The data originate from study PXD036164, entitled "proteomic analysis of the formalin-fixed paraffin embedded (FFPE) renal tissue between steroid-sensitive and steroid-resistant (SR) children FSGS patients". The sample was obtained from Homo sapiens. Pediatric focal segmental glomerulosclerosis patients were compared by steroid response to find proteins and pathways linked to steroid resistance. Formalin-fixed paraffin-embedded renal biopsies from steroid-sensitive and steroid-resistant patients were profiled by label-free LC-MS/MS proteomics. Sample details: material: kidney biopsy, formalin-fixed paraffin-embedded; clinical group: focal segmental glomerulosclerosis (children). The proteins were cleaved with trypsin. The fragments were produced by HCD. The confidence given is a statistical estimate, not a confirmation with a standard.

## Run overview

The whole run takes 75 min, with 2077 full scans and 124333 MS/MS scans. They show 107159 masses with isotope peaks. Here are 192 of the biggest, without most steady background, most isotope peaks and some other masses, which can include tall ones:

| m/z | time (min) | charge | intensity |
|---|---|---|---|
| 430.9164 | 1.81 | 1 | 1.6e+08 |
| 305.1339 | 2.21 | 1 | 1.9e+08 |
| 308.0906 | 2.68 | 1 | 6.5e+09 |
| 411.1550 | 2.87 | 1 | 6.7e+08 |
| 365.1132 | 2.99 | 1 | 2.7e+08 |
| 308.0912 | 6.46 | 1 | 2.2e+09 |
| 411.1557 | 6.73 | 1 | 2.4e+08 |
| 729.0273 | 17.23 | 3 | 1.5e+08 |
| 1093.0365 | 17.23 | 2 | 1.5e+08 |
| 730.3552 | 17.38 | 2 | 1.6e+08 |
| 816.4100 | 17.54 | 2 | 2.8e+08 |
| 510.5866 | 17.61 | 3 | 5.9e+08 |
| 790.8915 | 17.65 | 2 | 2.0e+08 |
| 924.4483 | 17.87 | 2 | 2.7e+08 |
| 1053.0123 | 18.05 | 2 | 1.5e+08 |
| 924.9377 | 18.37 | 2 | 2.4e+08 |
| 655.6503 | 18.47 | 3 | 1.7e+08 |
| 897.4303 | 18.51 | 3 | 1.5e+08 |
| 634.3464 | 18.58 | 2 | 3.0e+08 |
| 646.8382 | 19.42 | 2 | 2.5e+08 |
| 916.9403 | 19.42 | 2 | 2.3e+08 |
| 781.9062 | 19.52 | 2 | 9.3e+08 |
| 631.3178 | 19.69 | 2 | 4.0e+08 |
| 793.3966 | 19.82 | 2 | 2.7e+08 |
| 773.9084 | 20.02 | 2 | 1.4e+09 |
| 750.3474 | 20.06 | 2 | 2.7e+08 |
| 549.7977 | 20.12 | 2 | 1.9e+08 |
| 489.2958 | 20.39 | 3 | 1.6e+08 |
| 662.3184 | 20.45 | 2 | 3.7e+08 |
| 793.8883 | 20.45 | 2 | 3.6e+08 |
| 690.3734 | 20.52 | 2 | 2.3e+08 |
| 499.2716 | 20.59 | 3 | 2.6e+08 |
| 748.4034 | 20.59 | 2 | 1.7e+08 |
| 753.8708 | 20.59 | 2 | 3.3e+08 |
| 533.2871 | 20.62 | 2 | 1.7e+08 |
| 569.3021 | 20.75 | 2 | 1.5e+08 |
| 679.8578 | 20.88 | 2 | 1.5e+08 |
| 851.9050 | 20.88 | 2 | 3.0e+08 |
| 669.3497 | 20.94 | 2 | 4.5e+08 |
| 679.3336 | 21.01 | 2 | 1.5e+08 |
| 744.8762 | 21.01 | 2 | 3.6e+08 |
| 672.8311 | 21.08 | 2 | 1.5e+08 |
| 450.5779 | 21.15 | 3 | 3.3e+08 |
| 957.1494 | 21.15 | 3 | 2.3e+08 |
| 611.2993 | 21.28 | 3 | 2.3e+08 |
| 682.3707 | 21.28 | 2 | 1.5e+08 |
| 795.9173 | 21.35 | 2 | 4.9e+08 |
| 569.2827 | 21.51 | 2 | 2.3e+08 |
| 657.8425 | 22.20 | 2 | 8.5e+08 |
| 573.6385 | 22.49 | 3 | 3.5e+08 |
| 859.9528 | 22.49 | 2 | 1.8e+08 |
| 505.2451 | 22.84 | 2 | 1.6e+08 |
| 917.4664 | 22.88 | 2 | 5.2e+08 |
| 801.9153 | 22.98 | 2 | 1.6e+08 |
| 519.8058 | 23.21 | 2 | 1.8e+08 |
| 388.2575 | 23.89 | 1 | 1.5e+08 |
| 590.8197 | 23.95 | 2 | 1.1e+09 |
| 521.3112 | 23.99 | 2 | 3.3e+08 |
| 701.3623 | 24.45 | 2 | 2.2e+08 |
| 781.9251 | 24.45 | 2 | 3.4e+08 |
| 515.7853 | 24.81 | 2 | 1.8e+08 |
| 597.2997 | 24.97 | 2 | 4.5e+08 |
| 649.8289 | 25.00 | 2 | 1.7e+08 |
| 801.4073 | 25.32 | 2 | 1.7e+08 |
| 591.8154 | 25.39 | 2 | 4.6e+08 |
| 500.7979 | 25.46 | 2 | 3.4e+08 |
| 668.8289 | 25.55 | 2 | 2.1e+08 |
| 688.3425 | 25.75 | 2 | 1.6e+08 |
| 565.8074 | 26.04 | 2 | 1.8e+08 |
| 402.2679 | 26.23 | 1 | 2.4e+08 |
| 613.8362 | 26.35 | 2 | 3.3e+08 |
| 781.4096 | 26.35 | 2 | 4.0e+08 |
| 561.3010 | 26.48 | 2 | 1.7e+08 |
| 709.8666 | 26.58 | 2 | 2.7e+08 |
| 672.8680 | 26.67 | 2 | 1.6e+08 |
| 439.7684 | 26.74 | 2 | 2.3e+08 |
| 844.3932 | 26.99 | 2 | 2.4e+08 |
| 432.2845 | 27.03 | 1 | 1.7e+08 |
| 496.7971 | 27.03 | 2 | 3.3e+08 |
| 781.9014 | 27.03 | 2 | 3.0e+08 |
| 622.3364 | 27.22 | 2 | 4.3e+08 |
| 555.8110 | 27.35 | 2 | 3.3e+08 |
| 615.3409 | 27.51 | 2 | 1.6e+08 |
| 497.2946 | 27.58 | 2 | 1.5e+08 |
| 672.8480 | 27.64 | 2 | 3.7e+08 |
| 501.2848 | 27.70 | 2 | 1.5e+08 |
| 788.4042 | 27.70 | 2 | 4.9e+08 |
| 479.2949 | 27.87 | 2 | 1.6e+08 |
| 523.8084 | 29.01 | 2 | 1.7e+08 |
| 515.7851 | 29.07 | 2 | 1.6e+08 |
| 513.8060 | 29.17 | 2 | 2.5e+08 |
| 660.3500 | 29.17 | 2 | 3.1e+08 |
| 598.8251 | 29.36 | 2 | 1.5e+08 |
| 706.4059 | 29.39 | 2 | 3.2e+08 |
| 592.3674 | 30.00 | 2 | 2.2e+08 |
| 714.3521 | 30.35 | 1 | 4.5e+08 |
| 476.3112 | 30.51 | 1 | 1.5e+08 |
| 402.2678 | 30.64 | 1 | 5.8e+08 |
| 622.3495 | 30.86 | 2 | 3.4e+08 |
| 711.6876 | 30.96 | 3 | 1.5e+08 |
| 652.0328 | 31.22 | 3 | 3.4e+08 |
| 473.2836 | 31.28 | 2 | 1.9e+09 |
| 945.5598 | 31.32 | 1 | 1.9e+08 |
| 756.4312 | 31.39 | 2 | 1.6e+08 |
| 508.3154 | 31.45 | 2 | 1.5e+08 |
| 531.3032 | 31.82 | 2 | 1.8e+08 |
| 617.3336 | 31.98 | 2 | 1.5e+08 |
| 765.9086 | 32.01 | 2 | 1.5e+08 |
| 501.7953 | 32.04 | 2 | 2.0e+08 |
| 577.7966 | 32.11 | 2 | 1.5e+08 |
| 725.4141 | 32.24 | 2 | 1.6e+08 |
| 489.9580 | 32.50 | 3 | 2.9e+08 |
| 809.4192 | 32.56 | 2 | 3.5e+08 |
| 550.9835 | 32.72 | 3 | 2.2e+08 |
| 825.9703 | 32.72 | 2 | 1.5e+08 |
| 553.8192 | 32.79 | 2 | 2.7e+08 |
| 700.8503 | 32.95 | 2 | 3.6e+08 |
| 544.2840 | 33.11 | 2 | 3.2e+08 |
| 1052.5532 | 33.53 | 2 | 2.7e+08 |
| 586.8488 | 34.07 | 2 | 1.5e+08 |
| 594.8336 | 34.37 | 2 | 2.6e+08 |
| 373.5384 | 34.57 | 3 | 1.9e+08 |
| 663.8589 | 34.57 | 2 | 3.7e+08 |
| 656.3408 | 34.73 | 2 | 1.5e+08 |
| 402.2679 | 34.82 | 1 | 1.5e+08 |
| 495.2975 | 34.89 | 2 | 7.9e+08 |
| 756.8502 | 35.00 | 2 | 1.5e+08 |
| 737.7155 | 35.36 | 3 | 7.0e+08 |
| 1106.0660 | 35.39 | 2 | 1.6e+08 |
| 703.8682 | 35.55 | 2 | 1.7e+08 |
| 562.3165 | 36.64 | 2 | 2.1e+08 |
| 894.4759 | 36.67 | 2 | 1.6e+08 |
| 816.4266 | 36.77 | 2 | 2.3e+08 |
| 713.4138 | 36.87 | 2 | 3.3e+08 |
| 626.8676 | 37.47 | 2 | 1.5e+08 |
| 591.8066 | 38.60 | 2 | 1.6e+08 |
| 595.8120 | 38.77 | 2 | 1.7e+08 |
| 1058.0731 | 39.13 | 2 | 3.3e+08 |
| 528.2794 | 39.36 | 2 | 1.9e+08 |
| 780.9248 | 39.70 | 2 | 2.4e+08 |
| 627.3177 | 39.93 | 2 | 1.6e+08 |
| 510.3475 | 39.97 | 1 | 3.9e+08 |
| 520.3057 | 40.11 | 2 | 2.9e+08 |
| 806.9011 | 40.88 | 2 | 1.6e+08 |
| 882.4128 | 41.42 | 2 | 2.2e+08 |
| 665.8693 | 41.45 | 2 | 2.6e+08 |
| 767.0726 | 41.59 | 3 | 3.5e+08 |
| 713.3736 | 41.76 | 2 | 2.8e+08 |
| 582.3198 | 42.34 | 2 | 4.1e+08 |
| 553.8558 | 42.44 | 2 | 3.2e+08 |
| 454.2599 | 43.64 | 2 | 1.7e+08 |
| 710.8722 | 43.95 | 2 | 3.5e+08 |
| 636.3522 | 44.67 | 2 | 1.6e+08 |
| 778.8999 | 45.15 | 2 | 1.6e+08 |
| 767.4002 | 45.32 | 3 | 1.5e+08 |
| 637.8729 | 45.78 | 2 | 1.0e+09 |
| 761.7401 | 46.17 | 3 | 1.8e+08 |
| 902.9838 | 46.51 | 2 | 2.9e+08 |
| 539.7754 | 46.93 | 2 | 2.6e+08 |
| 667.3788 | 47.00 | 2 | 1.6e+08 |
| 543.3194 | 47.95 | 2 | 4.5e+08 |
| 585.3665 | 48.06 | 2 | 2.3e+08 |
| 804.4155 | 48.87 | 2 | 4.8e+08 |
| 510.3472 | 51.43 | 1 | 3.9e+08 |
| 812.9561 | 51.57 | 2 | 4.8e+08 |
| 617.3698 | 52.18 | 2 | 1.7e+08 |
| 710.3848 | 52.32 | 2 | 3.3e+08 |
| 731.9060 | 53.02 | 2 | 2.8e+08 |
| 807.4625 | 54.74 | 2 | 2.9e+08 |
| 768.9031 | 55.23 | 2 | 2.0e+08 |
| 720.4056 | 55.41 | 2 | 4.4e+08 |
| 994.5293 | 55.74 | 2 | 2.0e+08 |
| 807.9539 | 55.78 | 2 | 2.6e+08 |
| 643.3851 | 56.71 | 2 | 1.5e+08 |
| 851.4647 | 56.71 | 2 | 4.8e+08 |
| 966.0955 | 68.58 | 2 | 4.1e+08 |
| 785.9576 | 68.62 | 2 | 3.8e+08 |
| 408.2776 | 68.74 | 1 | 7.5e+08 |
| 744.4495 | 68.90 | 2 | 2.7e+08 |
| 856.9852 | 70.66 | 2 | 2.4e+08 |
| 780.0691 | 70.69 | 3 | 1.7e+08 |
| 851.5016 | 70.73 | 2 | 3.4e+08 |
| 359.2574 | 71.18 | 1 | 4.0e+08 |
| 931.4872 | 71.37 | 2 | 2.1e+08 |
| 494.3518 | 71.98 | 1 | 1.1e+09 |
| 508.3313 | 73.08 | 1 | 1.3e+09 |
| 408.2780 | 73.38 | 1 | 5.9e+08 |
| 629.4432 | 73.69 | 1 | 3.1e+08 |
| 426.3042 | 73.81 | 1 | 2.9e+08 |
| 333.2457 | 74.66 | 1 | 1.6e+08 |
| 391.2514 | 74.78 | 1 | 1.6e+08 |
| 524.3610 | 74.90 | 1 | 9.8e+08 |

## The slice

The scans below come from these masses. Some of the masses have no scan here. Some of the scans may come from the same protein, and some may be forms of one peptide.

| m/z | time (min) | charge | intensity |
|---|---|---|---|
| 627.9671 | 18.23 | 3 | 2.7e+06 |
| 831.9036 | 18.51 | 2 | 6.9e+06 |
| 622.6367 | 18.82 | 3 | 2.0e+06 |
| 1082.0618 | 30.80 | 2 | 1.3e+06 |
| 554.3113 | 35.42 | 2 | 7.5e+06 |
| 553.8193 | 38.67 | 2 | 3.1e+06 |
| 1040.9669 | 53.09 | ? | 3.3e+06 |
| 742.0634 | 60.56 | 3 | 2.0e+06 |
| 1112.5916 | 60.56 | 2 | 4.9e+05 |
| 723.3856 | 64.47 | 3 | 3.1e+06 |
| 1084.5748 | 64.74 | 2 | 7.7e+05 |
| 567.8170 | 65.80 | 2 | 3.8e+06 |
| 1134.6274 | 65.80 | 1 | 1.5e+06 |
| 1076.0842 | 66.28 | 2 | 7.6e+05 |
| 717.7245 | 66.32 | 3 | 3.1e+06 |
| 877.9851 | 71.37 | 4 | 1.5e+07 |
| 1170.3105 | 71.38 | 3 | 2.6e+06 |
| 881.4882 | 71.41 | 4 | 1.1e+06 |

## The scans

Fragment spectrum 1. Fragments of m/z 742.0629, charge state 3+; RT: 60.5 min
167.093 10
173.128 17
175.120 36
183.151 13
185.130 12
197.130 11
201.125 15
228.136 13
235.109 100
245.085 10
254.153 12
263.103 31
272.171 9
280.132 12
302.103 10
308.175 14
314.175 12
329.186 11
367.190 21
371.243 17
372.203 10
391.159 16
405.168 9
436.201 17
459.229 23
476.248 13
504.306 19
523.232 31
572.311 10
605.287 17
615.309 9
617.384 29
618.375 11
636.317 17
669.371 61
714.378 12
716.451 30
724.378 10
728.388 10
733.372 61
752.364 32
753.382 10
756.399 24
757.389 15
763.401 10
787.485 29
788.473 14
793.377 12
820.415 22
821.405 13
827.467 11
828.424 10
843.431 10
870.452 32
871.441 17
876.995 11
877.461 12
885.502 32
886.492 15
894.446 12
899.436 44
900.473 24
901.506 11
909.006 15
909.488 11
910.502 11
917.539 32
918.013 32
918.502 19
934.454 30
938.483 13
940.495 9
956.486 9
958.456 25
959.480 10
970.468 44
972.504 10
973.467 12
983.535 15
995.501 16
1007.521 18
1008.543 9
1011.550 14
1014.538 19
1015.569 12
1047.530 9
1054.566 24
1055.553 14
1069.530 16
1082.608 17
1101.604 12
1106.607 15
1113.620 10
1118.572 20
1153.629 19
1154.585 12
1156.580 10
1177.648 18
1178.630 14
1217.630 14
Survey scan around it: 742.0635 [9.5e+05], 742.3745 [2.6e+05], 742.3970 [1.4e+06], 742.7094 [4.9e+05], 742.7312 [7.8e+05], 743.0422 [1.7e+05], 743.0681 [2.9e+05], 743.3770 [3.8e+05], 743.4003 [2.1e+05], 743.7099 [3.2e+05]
Proposed peptide: DFQPVLH[Carbamidomethyl]LVALNSPLSGGM[Oxidation]R (65%)
Source protein: Collagen alpha-1(XVIII) chain (COL18A1, P39060), if the peptide is right
Fragment assignments: 175.120 -> y1, 235.109 -> a2, 263.103 -> b2, 367.190 -> y7++, 372.203 -> y4-CH4SO, 391.159 -> b3, 436.201 -> y4, 523.232 -> y5, 617.384 -> internal-PVLH[Carbamidomethyl]L, 636.317 -> y6, 669.371 -> y7-CH4SO, 716.451 -> internal-PVLH[Carbamidomethyl]LV, 733.372 -> y7, 756.399 -> y8-CH4SO, 820.415 -> y8, 870.452 -> y9-CH4SO, 886.492 -> b16-NH3++, 894.446 -> b7, 909.006 -> y17-NH3++, 934.454 -> y9, 983.535 -> y10-CH4SO, 1007.521 -> b8, 1047.530 -> y10, 1054.566 -> y11-CH4SO, 1106.607 -> b9, 1118.572 -> y11, 1177.648 -> b10, 1217.630 -> y12

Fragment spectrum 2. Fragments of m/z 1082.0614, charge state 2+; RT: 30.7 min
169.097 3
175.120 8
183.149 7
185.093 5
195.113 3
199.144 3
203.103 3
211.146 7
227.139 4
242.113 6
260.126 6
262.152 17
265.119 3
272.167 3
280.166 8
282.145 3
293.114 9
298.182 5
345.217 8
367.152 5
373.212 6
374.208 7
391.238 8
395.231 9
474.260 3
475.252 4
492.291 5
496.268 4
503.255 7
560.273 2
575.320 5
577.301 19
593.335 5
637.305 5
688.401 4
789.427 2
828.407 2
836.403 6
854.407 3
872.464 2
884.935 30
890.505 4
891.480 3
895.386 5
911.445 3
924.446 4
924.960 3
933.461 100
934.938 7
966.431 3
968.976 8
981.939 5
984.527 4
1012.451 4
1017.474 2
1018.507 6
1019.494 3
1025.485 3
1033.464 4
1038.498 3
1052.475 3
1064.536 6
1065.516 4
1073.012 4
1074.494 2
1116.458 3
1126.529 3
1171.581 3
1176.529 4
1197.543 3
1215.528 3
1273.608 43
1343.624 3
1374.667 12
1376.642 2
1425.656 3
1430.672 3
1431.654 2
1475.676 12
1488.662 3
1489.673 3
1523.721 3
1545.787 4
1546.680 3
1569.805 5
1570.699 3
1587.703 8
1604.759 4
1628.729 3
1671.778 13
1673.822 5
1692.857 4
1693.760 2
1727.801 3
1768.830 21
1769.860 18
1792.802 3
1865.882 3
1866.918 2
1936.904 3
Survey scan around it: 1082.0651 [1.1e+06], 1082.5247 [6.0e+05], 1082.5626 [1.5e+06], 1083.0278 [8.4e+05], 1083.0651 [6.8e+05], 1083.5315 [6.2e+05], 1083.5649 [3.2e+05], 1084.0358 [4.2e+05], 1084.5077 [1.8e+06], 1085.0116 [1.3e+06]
Proposed peptide: none found

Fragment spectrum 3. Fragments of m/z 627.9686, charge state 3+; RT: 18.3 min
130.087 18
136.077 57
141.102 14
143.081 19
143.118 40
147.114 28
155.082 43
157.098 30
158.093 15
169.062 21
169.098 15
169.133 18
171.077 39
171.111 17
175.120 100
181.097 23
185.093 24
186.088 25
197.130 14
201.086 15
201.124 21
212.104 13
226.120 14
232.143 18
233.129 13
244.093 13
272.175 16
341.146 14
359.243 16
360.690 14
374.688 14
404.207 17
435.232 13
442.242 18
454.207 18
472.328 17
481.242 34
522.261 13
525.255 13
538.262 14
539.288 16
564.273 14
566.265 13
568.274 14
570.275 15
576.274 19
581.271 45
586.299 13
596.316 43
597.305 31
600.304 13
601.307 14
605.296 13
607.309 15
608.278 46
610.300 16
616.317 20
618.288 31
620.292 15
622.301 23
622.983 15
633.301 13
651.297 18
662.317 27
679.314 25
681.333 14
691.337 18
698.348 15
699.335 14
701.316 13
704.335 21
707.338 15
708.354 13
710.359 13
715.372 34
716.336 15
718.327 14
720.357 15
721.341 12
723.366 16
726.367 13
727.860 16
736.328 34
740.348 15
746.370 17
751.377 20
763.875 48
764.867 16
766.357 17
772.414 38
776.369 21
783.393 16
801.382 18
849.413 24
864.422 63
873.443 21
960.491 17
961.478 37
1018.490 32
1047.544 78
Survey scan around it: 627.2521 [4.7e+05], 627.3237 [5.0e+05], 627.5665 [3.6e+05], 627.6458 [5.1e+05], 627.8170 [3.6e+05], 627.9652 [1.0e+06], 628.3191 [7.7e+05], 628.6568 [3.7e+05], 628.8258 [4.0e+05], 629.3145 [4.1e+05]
Proposed peptide: GQP[Oxidation]GP[Oxidation]P[Oxidation]GPQGPP[Oxidation]GIGYEGR (65%) / GQP[Oxidation]GPP[Oxidation]GP[Oxidation]QGPP[Oxidation]GIGYEGR (10%)
Positional isomers that this scan does not fully resolve.
Source protein: Collagen alpha-1(XVIII) chain (COL18A1, P39060), if the peptide is right
Fragment assignments (best match): 136.077 -> imm Y, 158.093 -> a2, 169.062 -> b2-NH3, 175.120 -> y1, 181.097 -> y3++, 186.088 -> b2, 232.143 -> y2, 341.146 -> internal-GP[Oxidation]P[Oxidation]G, 481.242 -> y9++, 581.271 -> y5, 622.301 -> y12++, 698.348 -> y14-H2O++, 707.338 -> y14++, 718.327 -> b8-H2O, 736.328 -> b8, 751.377 -> y7, 763.875 -> y15++, 864.422 -> y8, 961.478 -> y9, 1018.490 -> y10

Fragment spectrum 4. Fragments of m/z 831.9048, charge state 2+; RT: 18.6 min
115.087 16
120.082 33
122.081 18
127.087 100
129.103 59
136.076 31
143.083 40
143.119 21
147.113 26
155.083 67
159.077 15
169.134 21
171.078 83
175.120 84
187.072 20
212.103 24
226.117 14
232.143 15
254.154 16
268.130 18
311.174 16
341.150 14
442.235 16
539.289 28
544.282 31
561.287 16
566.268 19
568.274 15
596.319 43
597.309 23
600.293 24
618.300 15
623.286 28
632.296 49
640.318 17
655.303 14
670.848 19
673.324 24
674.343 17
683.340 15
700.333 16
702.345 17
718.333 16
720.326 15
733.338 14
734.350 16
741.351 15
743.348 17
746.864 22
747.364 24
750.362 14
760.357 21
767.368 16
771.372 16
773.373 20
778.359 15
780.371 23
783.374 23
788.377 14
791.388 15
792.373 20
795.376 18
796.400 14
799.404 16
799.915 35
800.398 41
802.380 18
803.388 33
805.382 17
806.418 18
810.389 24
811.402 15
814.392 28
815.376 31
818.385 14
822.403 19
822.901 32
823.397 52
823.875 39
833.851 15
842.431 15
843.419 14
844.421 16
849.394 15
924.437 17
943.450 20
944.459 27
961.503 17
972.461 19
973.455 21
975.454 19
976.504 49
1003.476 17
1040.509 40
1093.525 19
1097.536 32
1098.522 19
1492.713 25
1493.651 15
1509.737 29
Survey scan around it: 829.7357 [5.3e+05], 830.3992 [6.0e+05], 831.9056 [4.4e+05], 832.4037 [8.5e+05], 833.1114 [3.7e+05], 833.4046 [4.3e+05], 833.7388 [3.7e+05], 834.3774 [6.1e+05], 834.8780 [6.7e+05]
Proposed peptide: GP[Oxidation]P[Oxidation]GPQGPP[Oxidation]GPP[Oxidation]GPSFR (30%)
Source protein: Collagen alpha-1(XVIII) chain (COL18A1, P39060), if the peptide is right
Fragment assignments: 120.082 -> imm F, 143.083 -> a2, 171.078 -> b2, 175.120 -> y1, 268.130 -> internal-P[Oxidation]GP, 341.150 -> b4, 566.268 -> b6, 623.286 -> b7, 720.326 -> b8, 746.864 -> y15++, 747.364 -> y15++ 13C, 803.388 -> y16++, 815.376 -> b9-H2O, 822.901 -> parent-H2O++, 823.397 -> parent-NH3++, 943.450 -> y9, 1040.509 -> y10, 1097.536 -> y11, 1492.713 -> y15

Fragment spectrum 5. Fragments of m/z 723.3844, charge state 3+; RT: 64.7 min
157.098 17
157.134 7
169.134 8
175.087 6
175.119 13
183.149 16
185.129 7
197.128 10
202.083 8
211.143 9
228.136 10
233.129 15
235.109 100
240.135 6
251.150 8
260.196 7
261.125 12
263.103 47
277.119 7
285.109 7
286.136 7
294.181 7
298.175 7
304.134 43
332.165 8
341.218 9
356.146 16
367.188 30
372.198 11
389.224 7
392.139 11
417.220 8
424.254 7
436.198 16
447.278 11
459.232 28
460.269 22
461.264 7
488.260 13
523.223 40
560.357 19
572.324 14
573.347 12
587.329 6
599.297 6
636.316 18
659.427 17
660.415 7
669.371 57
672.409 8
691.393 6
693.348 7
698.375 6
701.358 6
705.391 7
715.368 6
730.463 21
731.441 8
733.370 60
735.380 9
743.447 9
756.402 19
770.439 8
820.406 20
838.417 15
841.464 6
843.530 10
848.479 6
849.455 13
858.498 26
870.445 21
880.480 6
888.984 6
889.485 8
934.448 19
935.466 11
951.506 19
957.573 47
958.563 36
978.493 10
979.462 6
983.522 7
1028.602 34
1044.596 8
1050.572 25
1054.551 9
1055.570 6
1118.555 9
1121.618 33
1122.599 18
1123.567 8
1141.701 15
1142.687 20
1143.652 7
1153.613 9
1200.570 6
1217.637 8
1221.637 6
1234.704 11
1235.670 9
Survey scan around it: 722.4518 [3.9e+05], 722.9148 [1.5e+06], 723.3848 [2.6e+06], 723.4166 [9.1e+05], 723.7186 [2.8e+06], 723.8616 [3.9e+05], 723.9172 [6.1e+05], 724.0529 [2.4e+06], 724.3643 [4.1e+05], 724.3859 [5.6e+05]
Proposed peptide: DFQ[Deamidated]PVLHLVALNSPLSGGM[Oxidation]R (95%)
Source protein: Collagen alpha-1(XVIII) chain (COL18A1, P39060)
Fragment assignments: 175.119 -> y1, 202.083 -> internal-SGG, 235.109 -> a2, 263.103 -> b2, 298.175 -> internal-SPL, 367.188 -> y7++, 372.198 -> y4-CH4SO, 392.139 -> b3, 436.198 -> y4, 459.232 -> y5-CH4SO, 523.223 -> y5, 560.357 -> internal-PVLHL, 636.316 -> y6, 659.427 -> internal-PVLHLV, 669.371 -> y7-CH4SO, 701.358 -> b6, 715.368 -> y7-H2O, 733.370 -> y7, 756.402 -> y8-CH4SO, 820.406 -> y8, 838.417 -> b7, 870.445 -> y9-CH4SO, 880.480 -> y17-NH3++, 888.984 -> y17++, 889.485 -> y17++ 13C, 934.448 -> y9, 951.506 -> b8, 1050.572 -> b9, 1118.555 -> y11, 1121.618 -> b10, 1217.637 -> y12, 1234.704 -> b11

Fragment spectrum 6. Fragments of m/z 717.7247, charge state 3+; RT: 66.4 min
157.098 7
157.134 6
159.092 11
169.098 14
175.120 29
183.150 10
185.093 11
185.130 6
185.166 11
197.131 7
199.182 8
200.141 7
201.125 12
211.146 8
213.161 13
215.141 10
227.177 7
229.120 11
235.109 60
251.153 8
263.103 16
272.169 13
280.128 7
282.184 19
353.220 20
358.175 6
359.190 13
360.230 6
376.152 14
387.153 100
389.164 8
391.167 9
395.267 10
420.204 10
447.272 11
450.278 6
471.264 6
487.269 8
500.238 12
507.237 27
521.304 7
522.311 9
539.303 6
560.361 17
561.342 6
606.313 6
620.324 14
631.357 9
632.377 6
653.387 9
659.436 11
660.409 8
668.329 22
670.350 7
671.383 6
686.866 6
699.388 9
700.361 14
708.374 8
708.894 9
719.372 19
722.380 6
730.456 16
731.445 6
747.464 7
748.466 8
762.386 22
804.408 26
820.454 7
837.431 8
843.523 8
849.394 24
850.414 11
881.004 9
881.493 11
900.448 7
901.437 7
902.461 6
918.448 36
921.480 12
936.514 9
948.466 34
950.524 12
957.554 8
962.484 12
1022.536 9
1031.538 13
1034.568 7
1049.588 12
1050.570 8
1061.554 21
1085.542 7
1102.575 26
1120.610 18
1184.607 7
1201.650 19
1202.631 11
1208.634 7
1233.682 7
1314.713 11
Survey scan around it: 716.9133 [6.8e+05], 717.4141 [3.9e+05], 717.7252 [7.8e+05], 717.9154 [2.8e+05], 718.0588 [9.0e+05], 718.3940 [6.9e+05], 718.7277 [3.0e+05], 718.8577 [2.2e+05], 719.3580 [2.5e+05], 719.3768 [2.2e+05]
Proposed peptide: DFQPVLHLVALNSPLSGGMR (99%)
Source protein: Collagen alpha-1(XVIII) chain (COL18A1, P39060)
Fragment assignments: 175.120 -> y1, 235.109 -> a2, 263.103 -> b2, 359.190 -> y7++, 391.167 -> b3, 420.204 -> y4, 447.272 -> internal-PVLH, 507.237 -> y5, 560.361 -> internal-PVLHL, 620.324 -> y6, 700.361 -> b6, 708.894 -> b13-H2O++, 804.408 -> y8, 837.431 -> b7, 881.004 -> y17++, 900.448 -> y9-H2O, 901.437 -> y9-NH3, 918.448 -> y9, 936.514 -> y18-NH3++, 950.524 -> b8, 1031.538 -> y10, 1049.588 -> b9, 1085.542 -> y11-NH3, 1102.575 -> y11, 1120.610 -> b10, 1184.607 -> y12-NH3, 1201.650 -> y12, 1233.682 -> b11, 1314.713 -> y13

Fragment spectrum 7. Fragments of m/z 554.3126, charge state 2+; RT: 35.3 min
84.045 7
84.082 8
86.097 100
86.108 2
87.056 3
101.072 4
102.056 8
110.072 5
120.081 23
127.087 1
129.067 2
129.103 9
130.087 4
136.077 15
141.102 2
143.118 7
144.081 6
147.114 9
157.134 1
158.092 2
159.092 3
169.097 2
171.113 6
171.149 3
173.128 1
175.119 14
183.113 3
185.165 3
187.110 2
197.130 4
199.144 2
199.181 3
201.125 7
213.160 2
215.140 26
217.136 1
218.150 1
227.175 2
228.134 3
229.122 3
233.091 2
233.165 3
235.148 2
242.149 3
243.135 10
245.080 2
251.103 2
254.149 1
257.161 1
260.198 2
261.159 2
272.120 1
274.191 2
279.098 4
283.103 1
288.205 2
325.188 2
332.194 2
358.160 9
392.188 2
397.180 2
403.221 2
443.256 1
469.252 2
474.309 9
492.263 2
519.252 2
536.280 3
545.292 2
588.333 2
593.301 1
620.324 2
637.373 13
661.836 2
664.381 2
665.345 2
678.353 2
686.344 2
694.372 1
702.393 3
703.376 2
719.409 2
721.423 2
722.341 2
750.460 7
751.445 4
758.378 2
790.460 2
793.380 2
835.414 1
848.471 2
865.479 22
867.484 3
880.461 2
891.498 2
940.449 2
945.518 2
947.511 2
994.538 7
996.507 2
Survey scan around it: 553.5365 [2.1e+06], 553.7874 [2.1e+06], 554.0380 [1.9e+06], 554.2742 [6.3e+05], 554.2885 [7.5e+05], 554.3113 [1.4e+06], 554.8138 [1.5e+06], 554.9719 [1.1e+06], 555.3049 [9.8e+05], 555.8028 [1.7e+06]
Proposed peptide: LQ[Deamidated]DLYSIVR (99%)
Source protein: Collagen alpha-1(XVIII) chain (COL18A1, P39060)
Fragment assignments: 86.097 -> imm L/I, 136.077 -> imm Y, 158.092 -> y1-NH3, 173.128 -> internal-SI-CO, 175.119 -> y1, 183.113 -> internal-SI-H2O, 185.165 -> internal-IV-CO, 201.125 -> internal-SI, 213.160 -> internal-IV, 215.140 -> a2, 229.122 -> internal-DL, 243.135 -> b2, 245.080 -> internal-Q[Deamidated]D, 251.103 -> internal-YS, 257.161 -> y2-NH3, 274.191 -> y2, 358.160 -> b3, 392.188 -> internal-DLY, 474.309 -> y4, 545.292 -> parent-H2O++, 637.373 -> y5, 750.460 -> y6, 848.471 -> y7-NH3, 865.479 -> y7, 994.538 -> y8

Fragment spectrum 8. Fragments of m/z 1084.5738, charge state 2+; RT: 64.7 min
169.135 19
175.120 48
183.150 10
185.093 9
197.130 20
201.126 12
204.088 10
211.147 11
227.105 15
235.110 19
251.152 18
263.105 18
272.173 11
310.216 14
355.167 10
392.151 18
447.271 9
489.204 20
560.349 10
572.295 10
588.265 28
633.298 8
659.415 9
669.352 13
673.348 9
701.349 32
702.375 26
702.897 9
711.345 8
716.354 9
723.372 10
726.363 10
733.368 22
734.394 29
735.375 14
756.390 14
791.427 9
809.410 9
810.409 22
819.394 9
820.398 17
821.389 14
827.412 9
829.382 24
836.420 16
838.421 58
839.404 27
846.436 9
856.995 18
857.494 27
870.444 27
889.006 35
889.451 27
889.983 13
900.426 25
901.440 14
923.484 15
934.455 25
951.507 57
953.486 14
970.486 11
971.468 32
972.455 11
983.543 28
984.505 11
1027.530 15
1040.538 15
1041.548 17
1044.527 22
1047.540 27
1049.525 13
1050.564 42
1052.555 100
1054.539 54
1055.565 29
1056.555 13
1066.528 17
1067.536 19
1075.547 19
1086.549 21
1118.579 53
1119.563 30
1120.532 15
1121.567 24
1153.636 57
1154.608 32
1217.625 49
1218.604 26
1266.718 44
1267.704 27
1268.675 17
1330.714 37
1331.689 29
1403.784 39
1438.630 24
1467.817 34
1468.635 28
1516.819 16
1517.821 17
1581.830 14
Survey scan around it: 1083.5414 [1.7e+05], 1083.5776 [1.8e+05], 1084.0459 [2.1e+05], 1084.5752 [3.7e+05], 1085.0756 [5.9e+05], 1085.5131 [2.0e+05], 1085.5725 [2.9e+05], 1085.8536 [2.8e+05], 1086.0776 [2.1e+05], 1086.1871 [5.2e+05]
The same neutral mass as scan 5, at another charge and at about the same time. Shared peaks include that scan's b8, b9, y1, y7, y8, y9, y11 and y12.
Proposed peptide: DFQ[Deamidated]PVLHLVALNSPLSGGM[Oxidation]R (70%) / DFQ[Deamidated]PVLHLVALNSP[Oxidation]LSGGMR (30%)
Positional isomers that this scan does not fully resolve.
Source protein: Collagen alpha-1(XVIII) chain (COL18A1, P39060)
Fragment assignments (best match): 175.120 -> y1, 235.110 -> a2, 263.105 -> b2, 310.216 -> internal-PVL, 392.151 -> b3, 489.204 -> b4, 588.265 -> b5, 701.349 -> b6, 716.354 -> y7-NH3, 733.368 -> y7, 734.394 -> y14++, 820.398 -> y8, 821.389 -> b7-NH3, 838.421 -> b7, 870.444 -> y9-CH4SO, 889.006 -> y17++, 934.455 -> y9, 951.507 -> b8, 1047.540 -> y10, 1050.564 -> b9, 1075.547 -> parent-H2O++, 1118.579 -> y11, 1153.636 -> y12-CH4SO, 1217.625 -> y12, 1330.714 -> y13, 1331.689 -> b12-NH3, 1403.784 -> y14-CH4SO

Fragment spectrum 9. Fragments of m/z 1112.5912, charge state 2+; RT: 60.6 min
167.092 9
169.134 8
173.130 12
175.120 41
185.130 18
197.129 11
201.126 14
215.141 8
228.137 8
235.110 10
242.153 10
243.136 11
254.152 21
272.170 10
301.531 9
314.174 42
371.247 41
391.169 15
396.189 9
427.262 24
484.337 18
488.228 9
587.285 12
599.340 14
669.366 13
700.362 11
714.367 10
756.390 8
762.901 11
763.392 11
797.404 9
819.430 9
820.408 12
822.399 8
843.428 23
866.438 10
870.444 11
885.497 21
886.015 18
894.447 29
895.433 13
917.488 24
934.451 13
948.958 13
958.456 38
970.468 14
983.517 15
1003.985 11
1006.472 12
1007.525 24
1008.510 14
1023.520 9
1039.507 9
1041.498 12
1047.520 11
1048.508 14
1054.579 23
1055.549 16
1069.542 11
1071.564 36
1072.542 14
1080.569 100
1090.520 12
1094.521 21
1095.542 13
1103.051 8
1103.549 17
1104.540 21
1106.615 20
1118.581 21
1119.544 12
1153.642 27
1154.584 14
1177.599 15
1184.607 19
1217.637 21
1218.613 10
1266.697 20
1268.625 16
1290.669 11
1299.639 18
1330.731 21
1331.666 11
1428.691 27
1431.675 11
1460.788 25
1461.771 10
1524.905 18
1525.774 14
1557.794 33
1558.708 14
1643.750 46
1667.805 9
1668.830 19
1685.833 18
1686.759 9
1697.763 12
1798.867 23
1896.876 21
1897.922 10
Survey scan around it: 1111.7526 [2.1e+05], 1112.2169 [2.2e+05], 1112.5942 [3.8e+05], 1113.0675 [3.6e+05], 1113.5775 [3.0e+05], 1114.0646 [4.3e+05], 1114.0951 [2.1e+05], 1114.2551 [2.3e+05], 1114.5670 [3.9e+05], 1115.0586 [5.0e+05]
Relative to scan 5, this peptide measures about 56.04 Da heavier. Shared peaks include that scan's y1, y8, y9 and y12. Moved by the same mass: that scan's b7 to 894.447, b8 to 1007.525, b9 to 1106.615.
Proposed peptide: DFQPVLH[Carbamidomethyl]LVALNSPLSGGM[Oxidation]R (60%) / DFQPVLH[Carbamidomethyl]LVALNSP[Oxidation]LSGGMR (30%)
Positional isomers that this scan does not fully resolve.
Source protein: Collagen alpha-1(XVIII) chain (COL18A1, P39060)
Fragment assignments (best match): 175.120 -> y1, 235.110 -> a2, 391.169 -> b3, 587.285 -> b5, 669.366 -> y7-CH4SO, 700.362 -> b6, 762.901 -> y14++, 819.430 -> y15++, 820.408 -> y8, 870.444 -> y9-CH4SO, 894.447 -> b7, 917.488 -> y17++, 934.451 -> y9, 1007.525 -> b8, 1047.520 -> y10, 1106.615 -> b9, 1118.581 -> y11, 1153.642 -> y12-CH4SO, 1217.637 -> y12, 1330.731 -> y13

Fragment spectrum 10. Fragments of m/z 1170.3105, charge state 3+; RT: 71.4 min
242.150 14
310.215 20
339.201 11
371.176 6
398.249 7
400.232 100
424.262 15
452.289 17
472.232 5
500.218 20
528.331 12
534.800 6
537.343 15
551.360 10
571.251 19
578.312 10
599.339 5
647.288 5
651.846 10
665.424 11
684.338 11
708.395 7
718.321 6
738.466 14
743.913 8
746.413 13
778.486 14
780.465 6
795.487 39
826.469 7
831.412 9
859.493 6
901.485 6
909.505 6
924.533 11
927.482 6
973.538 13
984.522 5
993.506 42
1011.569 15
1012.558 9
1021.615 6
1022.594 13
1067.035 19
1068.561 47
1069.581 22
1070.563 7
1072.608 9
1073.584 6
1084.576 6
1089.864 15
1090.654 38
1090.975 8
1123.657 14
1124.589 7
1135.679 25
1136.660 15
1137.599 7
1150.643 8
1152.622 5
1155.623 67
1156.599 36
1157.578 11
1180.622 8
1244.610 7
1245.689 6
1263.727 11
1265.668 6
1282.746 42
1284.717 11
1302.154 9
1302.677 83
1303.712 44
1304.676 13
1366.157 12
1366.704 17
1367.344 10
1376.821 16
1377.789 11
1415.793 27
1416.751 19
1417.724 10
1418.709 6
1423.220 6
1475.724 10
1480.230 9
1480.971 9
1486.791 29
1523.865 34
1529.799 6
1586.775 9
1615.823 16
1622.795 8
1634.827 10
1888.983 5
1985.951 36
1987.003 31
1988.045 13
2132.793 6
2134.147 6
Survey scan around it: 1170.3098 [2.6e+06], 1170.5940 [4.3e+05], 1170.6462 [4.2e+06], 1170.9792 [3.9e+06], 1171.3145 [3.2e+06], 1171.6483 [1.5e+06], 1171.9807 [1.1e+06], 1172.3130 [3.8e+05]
Proposed peptide: AAVPIVNLKDELLFPSWEALFSGSEGPLKPGAR (99%)
Source protein: Collagen alpha-1(XVIII) chain (COL18A1, P39060)
Fragment assignments: 242.150 -> b3, 310.215 -> internal-VPI, 339.201 -> b4, 371.176 -> internal-PSW, 398.249 -> y8++, 400.232 -> y4, 452.289 -> b5, 500.218 -> internal-PSWE, 528.331 -> y5, 534.800 -> y11++, 537.343 -> internal-PIVNL, 551.360 -> b6, 571.251 -> internal-PSWEA, 578.312 -> y12++, 651.846 -> y13++, 684.338 -> internal-PSWEAL, 708.395 -> y14++, 738.466 -> y7, 743.913 -> y15++, 778.486 -> b8, 795.487 -> y8, 924.533 -> y9, 993.506 -> y19++, 1011.569 -> y10, 1021.615 -> b10, 1067.035 -> y20++, 1068.561 -> y11, 1137.599 -> y12-H2O, 1150.643 -> b11, 1155.623 -> y12, 1263.727 -> b12, 1302.154 -> y24++, 1302.677 -> y13, 1376.821 -> b13, 1486.791 -> y15, 1523.865 -> b14, 1615.823 -> y16, 1888.983 -> y18

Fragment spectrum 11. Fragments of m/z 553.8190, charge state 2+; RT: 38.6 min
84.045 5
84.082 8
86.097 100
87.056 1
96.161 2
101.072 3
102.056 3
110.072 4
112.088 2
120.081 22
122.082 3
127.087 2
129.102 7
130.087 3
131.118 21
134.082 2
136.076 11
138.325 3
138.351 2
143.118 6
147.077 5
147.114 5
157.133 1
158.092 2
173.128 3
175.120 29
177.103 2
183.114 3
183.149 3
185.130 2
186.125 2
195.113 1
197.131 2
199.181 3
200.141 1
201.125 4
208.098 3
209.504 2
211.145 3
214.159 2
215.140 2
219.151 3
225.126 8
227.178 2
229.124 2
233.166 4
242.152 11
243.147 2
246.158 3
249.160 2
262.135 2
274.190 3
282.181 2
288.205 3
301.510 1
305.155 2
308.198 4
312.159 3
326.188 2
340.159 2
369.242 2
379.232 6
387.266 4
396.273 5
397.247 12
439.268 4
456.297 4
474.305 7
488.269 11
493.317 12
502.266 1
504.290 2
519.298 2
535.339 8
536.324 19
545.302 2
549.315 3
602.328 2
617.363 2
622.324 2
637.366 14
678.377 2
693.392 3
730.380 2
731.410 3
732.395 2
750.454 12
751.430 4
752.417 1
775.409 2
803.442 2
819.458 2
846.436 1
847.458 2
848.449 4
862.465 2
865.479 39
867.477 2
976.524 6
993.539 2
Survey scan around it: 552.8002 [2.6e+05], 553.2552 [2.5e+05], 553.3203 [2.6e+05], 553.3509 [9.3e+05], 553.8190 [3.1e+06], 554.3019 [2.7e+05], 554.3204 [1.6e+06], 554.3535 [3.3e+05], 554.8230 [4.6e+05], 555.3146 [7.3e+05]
Compared with scan 7, this peptide measures about 0.99 Da lighter. The peaks in common include scan 7's y1, y2, y4, y5, y6 and y7. Shifted by that mass: scan 7's b2 to 242.152, y8 to 993.539.
Proposed peptide: LQDLYSIVR (99%)
Source protein: Collagen alpha-1(XVIII) chain (COL18A1, P39060)
Fragment assignments: 84.045 -> imm Q-NH3, 86.097 -> imm L/I, 101.072 -> imm Q, 112.088 -> imm R-NH3, 136.076 -> imm Y, 158.092 -> y1-NH3, 173.128 -> internal-SI-CO, 175.120 -> y1, 183.114 -> internal-SI-H2O, 201.125 -> internal-SI, 214.159 -> a2, 225.126 -> b2-NH3, 242.152 -> b2, 274.190 -> y2, 456.297 -> y4-H2O, 474.305 -> y4, 488.269 -> y8-H2O++, 545.302 -> parent-NH3++, 637.366 -> y5, 750.454 -> y6, 848.449 -> y7-NH3, 865.479 -> y7, 976.524 -> y8-NH3, 993.539 -> y8

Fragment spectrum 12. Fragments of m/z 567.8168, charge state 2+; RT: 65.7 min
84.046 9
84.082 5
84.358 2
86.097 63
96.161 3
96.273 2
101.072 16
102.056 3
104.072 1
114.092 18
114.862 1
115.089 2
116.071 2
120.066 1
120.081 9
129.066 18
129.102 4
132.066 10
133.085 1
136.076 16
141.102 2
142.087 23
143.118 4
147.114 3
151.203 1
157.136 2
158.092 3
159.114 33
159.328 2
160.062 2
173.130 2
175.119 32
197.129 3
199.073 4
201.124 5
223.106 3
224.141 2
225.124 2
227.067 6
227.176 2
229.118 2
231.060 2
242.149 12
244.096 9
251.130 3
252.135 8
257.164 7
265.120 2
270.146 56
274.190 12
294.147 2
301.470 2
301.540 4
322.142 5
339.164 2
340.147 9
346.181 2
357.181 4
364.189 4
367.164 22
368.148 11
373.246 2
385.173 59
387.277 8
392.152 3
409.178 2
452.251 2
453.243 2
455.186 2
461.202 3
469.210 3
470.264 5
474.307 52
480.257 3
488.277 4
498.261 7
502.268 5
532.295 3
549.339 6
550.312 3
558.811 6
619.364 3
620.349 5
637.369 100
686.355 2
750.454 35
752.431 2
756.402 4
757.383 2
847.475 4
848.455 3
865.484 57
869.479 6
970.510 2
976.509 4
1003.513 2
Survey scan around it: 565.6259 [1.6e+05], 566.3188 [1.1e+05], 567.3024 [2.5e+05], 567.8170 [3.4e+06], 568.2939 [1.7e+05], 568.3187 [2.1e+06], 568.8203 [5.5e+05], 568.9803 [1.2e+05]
Against scan 11, the neutral mass is about 28.00 Da heavier. Shared peaks include scan 11's y1, y2, y4, y5, y6 and y7. Moved by the same mass: scan 11's b2 to 270.146.
Proposed peptide: [Formyl]-LQDLYSIVR (80%)
Source protein: Collagen alpha-1(XVIII) chain (COL18A1, P39060), if the peptide is right
Fragment assignments: 84.046 -> imm Q-NH3, 86.097 -> imm L/I, 101.072 -> imm Q, 114.092 -> a1, 136.076 -> imm Y, 142.087 -> b1, 158.092 -> y1-NH3, 173.130 -> internal-SI-CO, 175.119 -> y1, 201.124 -> internal-SI, 229.118 -> internal-DL, 242.149 -> a2, 244.096 -> internal-QD, 252.135 -> b2-H2O, 257.164 -> y2-NH3, 270.146 -> b2, 274.190 -> y2, 357.181 -> a3, 364.189 -> internal-LYS, 367.164 -> b3-H2O, 368.148 -> b3-NH3, 385.173 -> b3, 387.277 -> y3, 470.264 -> a4, 474.307 -> y4, 498.261 -> b4, 558.811 -> parent-H2O++, 619.364 -> y5-H2O, 620.349 -> y5-NH3, 637.369 -> y5, 750.454 -> y6, 847.475 -> y7-H2O, 848.455 -> y7-NH3, 865.484 -> y7, 976.509 -> y8-NH3

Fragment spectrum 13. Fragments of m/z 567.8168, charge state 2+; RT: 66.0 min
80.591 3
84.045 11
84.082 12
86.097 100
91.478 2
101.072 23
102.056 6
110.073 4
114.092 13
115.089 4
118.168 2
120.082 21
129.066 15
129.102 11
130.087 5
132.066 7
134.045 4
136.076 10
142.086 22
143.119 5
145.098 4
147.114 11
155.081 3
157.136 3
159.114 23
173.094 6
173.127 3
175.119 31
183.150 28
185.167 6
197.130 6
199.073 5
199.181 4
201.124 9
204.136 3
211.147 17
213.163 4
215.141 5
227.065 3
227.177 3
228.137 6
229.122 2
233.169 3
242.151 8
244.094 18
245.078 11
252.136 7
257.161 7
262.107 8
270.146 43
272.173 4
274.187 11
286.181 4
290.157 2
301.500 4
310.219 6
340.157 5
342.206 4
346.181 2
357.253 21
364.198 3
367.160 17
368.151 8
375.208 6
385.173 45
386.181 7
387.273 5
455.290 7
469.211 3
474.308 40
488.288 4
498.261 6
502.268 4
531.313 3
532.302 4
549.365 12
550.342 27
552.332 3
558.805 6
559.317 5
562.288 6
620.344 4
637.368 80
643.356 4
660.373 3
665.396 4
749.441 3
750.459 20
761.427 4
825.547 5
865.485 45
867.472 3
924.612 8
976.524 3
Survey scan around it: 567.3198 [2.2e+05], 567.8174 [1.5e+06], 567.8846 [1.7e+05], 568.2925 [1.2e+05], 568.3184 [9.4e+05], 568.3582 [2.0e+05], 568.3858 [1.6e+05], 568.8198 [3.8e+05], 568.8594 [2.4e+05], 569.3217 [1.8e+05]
Compared with scan 11, this peptide measures about 28.00 Da heavier. Shared peaks include that scan's y1, y2, y4, y5, y6 and y7. Shifted by that mass: scan 11's b2 to 270.146.
Proposed peptide: [Formyl]-LQDLYSIVR (85%)
Source protein: Collagen alpha-1(XVIII) chain (COL18A1, P39060)
Fragment assignments: 84.045 -> imm Q-NH3, 86.097 -> imm L/I, 101.072 -> imm Q, 114.092 -> a1, 136.076 -> imm Y, 142.086 -> b1, 175.119 -> y1, 201.124 -> internal-SI, 242.151 -> a2, 244.094 -> internal-QD, 252.136 -> b2-H2O, 257.161 -> y2-NH3, 270.146 -> b2, 274.187 -> y2, 367.160 -> b3-H2O, 368.151 -> b3-NH3, 385.173 -> b3, 387.273 -> y3, 474.308 -> y4, 498.261 -> b4, 558.805 -> parent-H2O++, 620.344 -> y5-NH3, 637.368 -> y5, 750.459 -> y6, 865.485 -> y7, 976.524 -> y8-NH3

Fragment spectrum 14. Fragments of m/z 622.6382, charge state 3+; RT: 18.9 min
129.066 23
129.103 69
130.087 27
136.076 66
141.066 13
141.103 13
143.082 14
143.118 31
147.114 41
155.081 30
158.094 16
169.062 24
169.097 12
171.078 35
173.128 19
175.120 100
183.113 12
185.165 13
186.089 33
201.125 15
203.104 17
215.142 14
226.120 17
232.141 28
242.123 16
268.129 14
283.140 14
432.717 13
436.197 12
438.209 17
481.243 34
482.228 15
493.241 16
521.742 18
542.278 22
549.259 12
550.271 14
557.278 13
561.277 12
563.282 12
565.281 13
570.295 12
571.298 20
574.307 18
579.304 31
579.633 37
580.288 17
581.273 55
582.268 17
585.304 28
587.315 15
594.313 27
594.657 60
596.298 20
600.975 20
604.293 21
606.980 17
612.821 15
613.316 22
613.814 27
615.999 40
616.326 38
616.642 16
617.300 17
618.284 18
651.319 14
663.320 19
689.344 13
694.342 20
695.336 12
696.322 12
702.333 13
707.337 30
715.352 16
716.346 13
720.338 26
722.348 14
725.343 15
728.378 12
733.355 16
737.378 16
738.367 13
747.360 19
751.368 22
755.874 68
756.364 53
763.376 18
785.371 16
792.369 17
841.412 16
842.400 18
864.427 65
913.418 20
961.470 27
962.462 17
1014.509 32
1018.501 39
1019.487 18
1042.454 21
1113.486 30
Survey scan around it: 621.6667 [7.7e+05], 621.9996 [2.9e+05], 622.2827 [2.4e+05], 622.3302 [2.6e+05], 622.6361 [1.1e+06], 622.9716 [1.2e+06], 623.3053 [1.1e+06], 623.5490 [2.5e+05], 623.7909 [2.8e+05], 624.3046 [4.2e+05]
Proposed peptide: GQP[Oxidation]GPP[Oxidation]GPQGPP[Oxidation]GIGYEGR (65%)
Source protein: Collagen alpha-1(XVIII) chain (COL18A1, P39060), if the peptide is right
Fragment assignments: 136.076 -> imm Y, 158.094 -> a2, 169.062 -> b2-NH3, 175.120 -> y1, 186.089 -> b2, 232.141 -> y2, 268.129 -> internal-P[Oxidation]GP, 283.140 -> internal-GPQ, 432.717 -> y8++, 481.243 -> y9++, 493.241 -> internal-PP[Oxidation]GPQ, 565.281 -> y11-NH3++, 581.273 -> y5, 613.316 -> y12-H2O++, 613.814 -> y12-H2O++ 13C, 616.642 -> parent-H2O+++, 694.342 -> y6, 702.333 -> b8-H2O, 707.337 -> y14++, 720.338 -> b8, 733.355 -> y7-H2O, 747.360 -> y15-NH3++, 751.368 -> y7, 755.874 -> y15++, 864.427 -> y8, 961.470 -> y9, 1018.501 -> y10

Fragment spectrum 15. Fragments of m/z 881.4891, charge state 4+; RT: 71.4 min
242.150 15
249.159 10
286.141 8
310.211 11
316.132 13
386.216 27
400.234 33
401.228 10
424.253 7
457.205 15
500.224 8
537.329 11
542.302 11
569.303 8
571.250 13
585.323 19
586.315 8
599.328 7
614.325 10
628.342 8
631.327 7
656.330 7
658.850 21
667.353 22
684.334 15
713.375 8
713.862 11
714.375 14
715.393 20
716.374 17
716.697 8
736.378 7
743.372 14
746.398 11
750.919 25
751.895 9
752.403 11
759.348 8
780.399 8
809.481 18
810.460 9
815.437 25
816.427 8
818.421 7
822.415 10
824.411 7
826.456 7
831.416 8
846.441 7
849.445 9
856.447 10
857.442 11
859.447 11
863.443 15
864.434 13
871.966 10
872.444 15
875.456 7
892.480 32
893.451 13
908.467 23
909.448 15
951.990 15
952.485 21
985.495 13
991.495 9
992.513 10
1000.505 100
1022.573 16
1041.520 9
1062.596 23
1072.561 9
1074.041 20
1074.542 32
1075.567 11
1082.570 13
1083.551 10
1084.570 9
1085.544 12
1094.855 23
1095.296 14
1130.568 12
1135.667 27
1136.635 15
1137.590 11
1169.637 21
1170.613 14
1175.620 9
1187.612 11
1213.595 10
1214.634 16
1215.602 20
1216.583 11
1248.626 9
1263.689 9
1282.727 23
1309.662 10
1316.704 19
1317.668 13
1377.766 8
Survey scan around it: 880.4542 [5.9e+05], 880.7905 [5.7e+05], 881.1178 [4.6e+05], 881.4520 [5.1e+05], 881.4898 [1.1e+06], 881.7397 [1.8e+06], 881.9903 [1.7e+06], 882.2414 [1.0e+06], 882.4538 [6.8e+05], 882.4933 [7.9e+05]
Proposed peptide: AAVPIVNLKDELLFPSWEALFSGSEGPLK[Methyl]PGAR (30%) / AAVPIVNLKDELLFPSWEALFSGSE[Methyl]GPLKPGAR (10%)
Positional isomers that this scan does not fully resolve.
Source protein: Collagen alpha-1(XVIII) chain (COL18A1, P39060), if the peptide is right
Fragment assignments (best match): 242.150 -> b3, 310.211 -> internal-VPI, 400.234 -> y4, 571.250 -> internal-PSWEA, 585.323 -> y12++, 658.850 -> y13++, 667.353 -> y19+++, 684.334 -> internal-PSWEAL, 715.393 -> y14++, 716.374 -> y20+++, 750.919 -> y15++, 815.437 -> y16++, 908.467 -> y17++, 951.990 -> y18++, 952.485 -> y18++ 13C, 991.495 -> y19-H2O++, 1000.505 -> y19++, 1074.041 -> y20++, 1074.542 -> y20++ 13C, 1169.637 -> y12, 1316.704 -> y13

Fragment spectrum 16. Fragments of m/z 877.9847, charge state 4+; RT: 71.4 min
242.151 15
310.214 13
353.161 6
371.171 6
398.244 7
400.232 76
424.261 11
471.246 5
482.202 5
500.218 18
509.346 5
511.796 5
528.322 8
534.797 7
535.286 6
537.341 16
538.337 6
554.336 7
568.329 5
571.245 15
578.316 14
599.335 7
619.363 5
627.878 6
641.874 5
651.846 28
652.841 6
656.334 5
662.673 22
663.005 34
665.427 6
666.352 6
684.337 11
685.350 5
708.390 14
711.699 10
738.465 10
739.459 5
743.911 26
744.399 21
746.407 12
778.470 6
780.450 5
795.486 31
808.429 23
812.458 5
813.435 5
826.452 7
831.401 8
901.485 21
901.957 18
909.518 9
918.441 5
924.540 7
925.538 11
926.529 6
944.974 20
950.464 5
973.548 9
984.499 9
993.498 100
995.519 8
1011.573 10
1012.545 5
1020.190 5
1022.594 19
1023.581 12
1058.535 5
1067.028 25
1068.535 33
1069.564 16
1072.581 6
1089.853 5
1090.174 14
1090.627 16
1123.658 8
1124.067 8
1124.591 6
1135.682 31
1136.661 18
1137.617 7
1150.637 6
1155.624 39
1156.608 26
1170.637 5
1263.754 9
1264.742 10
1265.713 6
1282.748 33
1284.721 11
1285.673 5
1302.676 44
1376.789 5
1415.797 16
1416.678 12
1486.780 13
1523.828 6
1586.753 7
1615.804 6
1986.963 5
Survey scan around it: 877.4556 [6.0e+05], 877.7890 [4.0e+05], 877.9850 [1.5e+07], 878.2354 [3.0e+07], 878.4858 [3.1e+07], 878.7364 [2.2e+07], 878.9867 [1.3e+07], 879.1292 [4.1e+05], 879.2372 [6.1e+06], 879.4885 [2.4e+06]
Same neutral mass as scan 10, at another charge and at about the same time. Recurring here: scan 10's y12++, y13, y13++, y14++, y15, y15++, y19++ and y20++.
Proposed peptide: AAVPIVNLKDELLFPSWEALFSGSEGPLKPGAR (99%)
Source protein: Collagen alpha-1(XVIII) chain (COL18A1, P39060)
Fragment assignments: 242.151 -> b3, 310.214 -> internal-VPI, 353.161 -> internal-PSW-H2O, 371.171 -> internal-PSW, 398.244 -> y8++, 400.232 -> y4, 471.246 -> internal-DELL, 500.218 -> internal-PSWE, 528.322 -> y5, 534.797 -> y11++, 537.341 -> internal-PIVNL, 578.316 -> y12++, 651.846 -> y13++, 662.673 -> y19+++, 663.005 -> y19+++ 13C, 684.337 -> internal-PSWEAL, 708.390 -> y14++, 711.699 -> y20+++, 738.465 -> y7, 743.911 -> y15++, 778.470 -> b8, 795.486 -> y8, 808.429 -> y16++, 924.540 -> y9, 944.974 -> y18++, 984.499 -> y19-H2O++, 993.498 -> y19++, 1011.573 -> y10, 1058.535 -> y20-NH3++, 1067.028 -> y20++, 1069.564 -> b30+++, 1137.617 -> y12-H2O, 1150.637 -> b11, 1155.624 -> y12, 1263.754 -> b12, 1285.673 -> y13-NH3, 1302.676 -> y13, 1376.789 -> b13, 1486.780 -> y15

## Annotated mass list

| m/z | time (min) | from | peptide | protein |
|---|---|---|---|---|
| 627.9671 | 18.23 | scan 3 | GQP[Oxidation]GP[Oxidation]P[Oxidation]GPQGPP[Oxidation]GIGYEGR (uncertain) | COL18A1, if the peptide is right |
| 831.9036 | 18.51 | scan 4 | GP[Oxidation]P[Oxidation]GPQGPP[Oxidation]GPP[Oxidation]GPSFR (only a guess) | COL18A1, if the peptide is right |
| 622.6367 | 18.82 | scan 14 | GQP[Oxidation]GPP[Oxidation]GPQGPP[Oxidation]GIGYEGR (uncertain) | COL18A1, if the peptide is right |
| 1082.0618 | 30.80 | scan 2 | unlabelled | - |
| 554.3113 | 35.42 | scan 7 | LQ[Deamidated]DLYSIVR | COL18A1 |
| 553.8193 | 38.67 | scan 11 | LQDLYSIVR | COL18A1 |
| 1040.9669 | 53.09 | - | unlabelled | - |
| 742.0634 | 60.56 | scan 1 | DFQPVLH[Carbamidomethyl]LVALNSPLSGGM[Oxidation]R (uncertain) | COL18A1, if the peptide is right |
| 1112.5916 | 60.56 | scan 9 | DFQPVLH[Carbamidomethyl]LVALNSPLSGGM[Oxidation]R (site uncertain) | COL18A1 |
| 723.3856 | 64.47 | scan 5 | DFQ[Deamidated]PVLHLVALNSPLSGGM[Oxidation]R | COL18A1 |
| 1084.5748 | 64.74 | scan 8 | DFQ[Deamidated]PVLHLVALNSPLSGGM[Oxidation]R (site uncertain) | COL18A1 |
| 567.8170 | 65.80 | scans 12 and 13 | [Formyl]-LQDLYSIVR | COL18A1 |
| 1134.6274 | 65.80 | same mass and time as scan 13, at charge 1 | [Formyl]-LQDLYSIVR | COL18A1 |
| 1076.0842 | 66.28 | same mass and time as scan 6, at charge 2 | DFQPVLHLVALNSPLSGGMR | COL18A1 |
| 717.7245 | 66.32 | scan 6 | DFQPVLHLVALNSPLSGGMR | COL18A1 |
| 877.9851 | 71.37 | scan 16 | AAVPIVNLKDELLFPSWEALFSGSEGPLKPGAR | COL18A1 |
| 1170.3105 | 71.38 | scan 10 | AAVPIVNLKDELLFPSWEALFSGSEGPLKPGAR | COL18A1 |
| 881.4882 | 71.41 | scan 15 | AAVPIVNLKDELLFPSWEALFSGSEGPLK[Methyl]PGAR (only a guess) | COL18A1, if the peptide is right |

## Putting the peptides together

- Scans 5, 6, 7, 8, 9, 10, 11, 13 and 16: 3 peptides of Collagen alpha-1(XVIII) chain (COL18A1, P39060). These scans cover residues 1576-1595, 1625-1633 and 1638-1670 of its 1754 residues. Scans 1, 3, 4, 12, 14 and 15 may belong here too.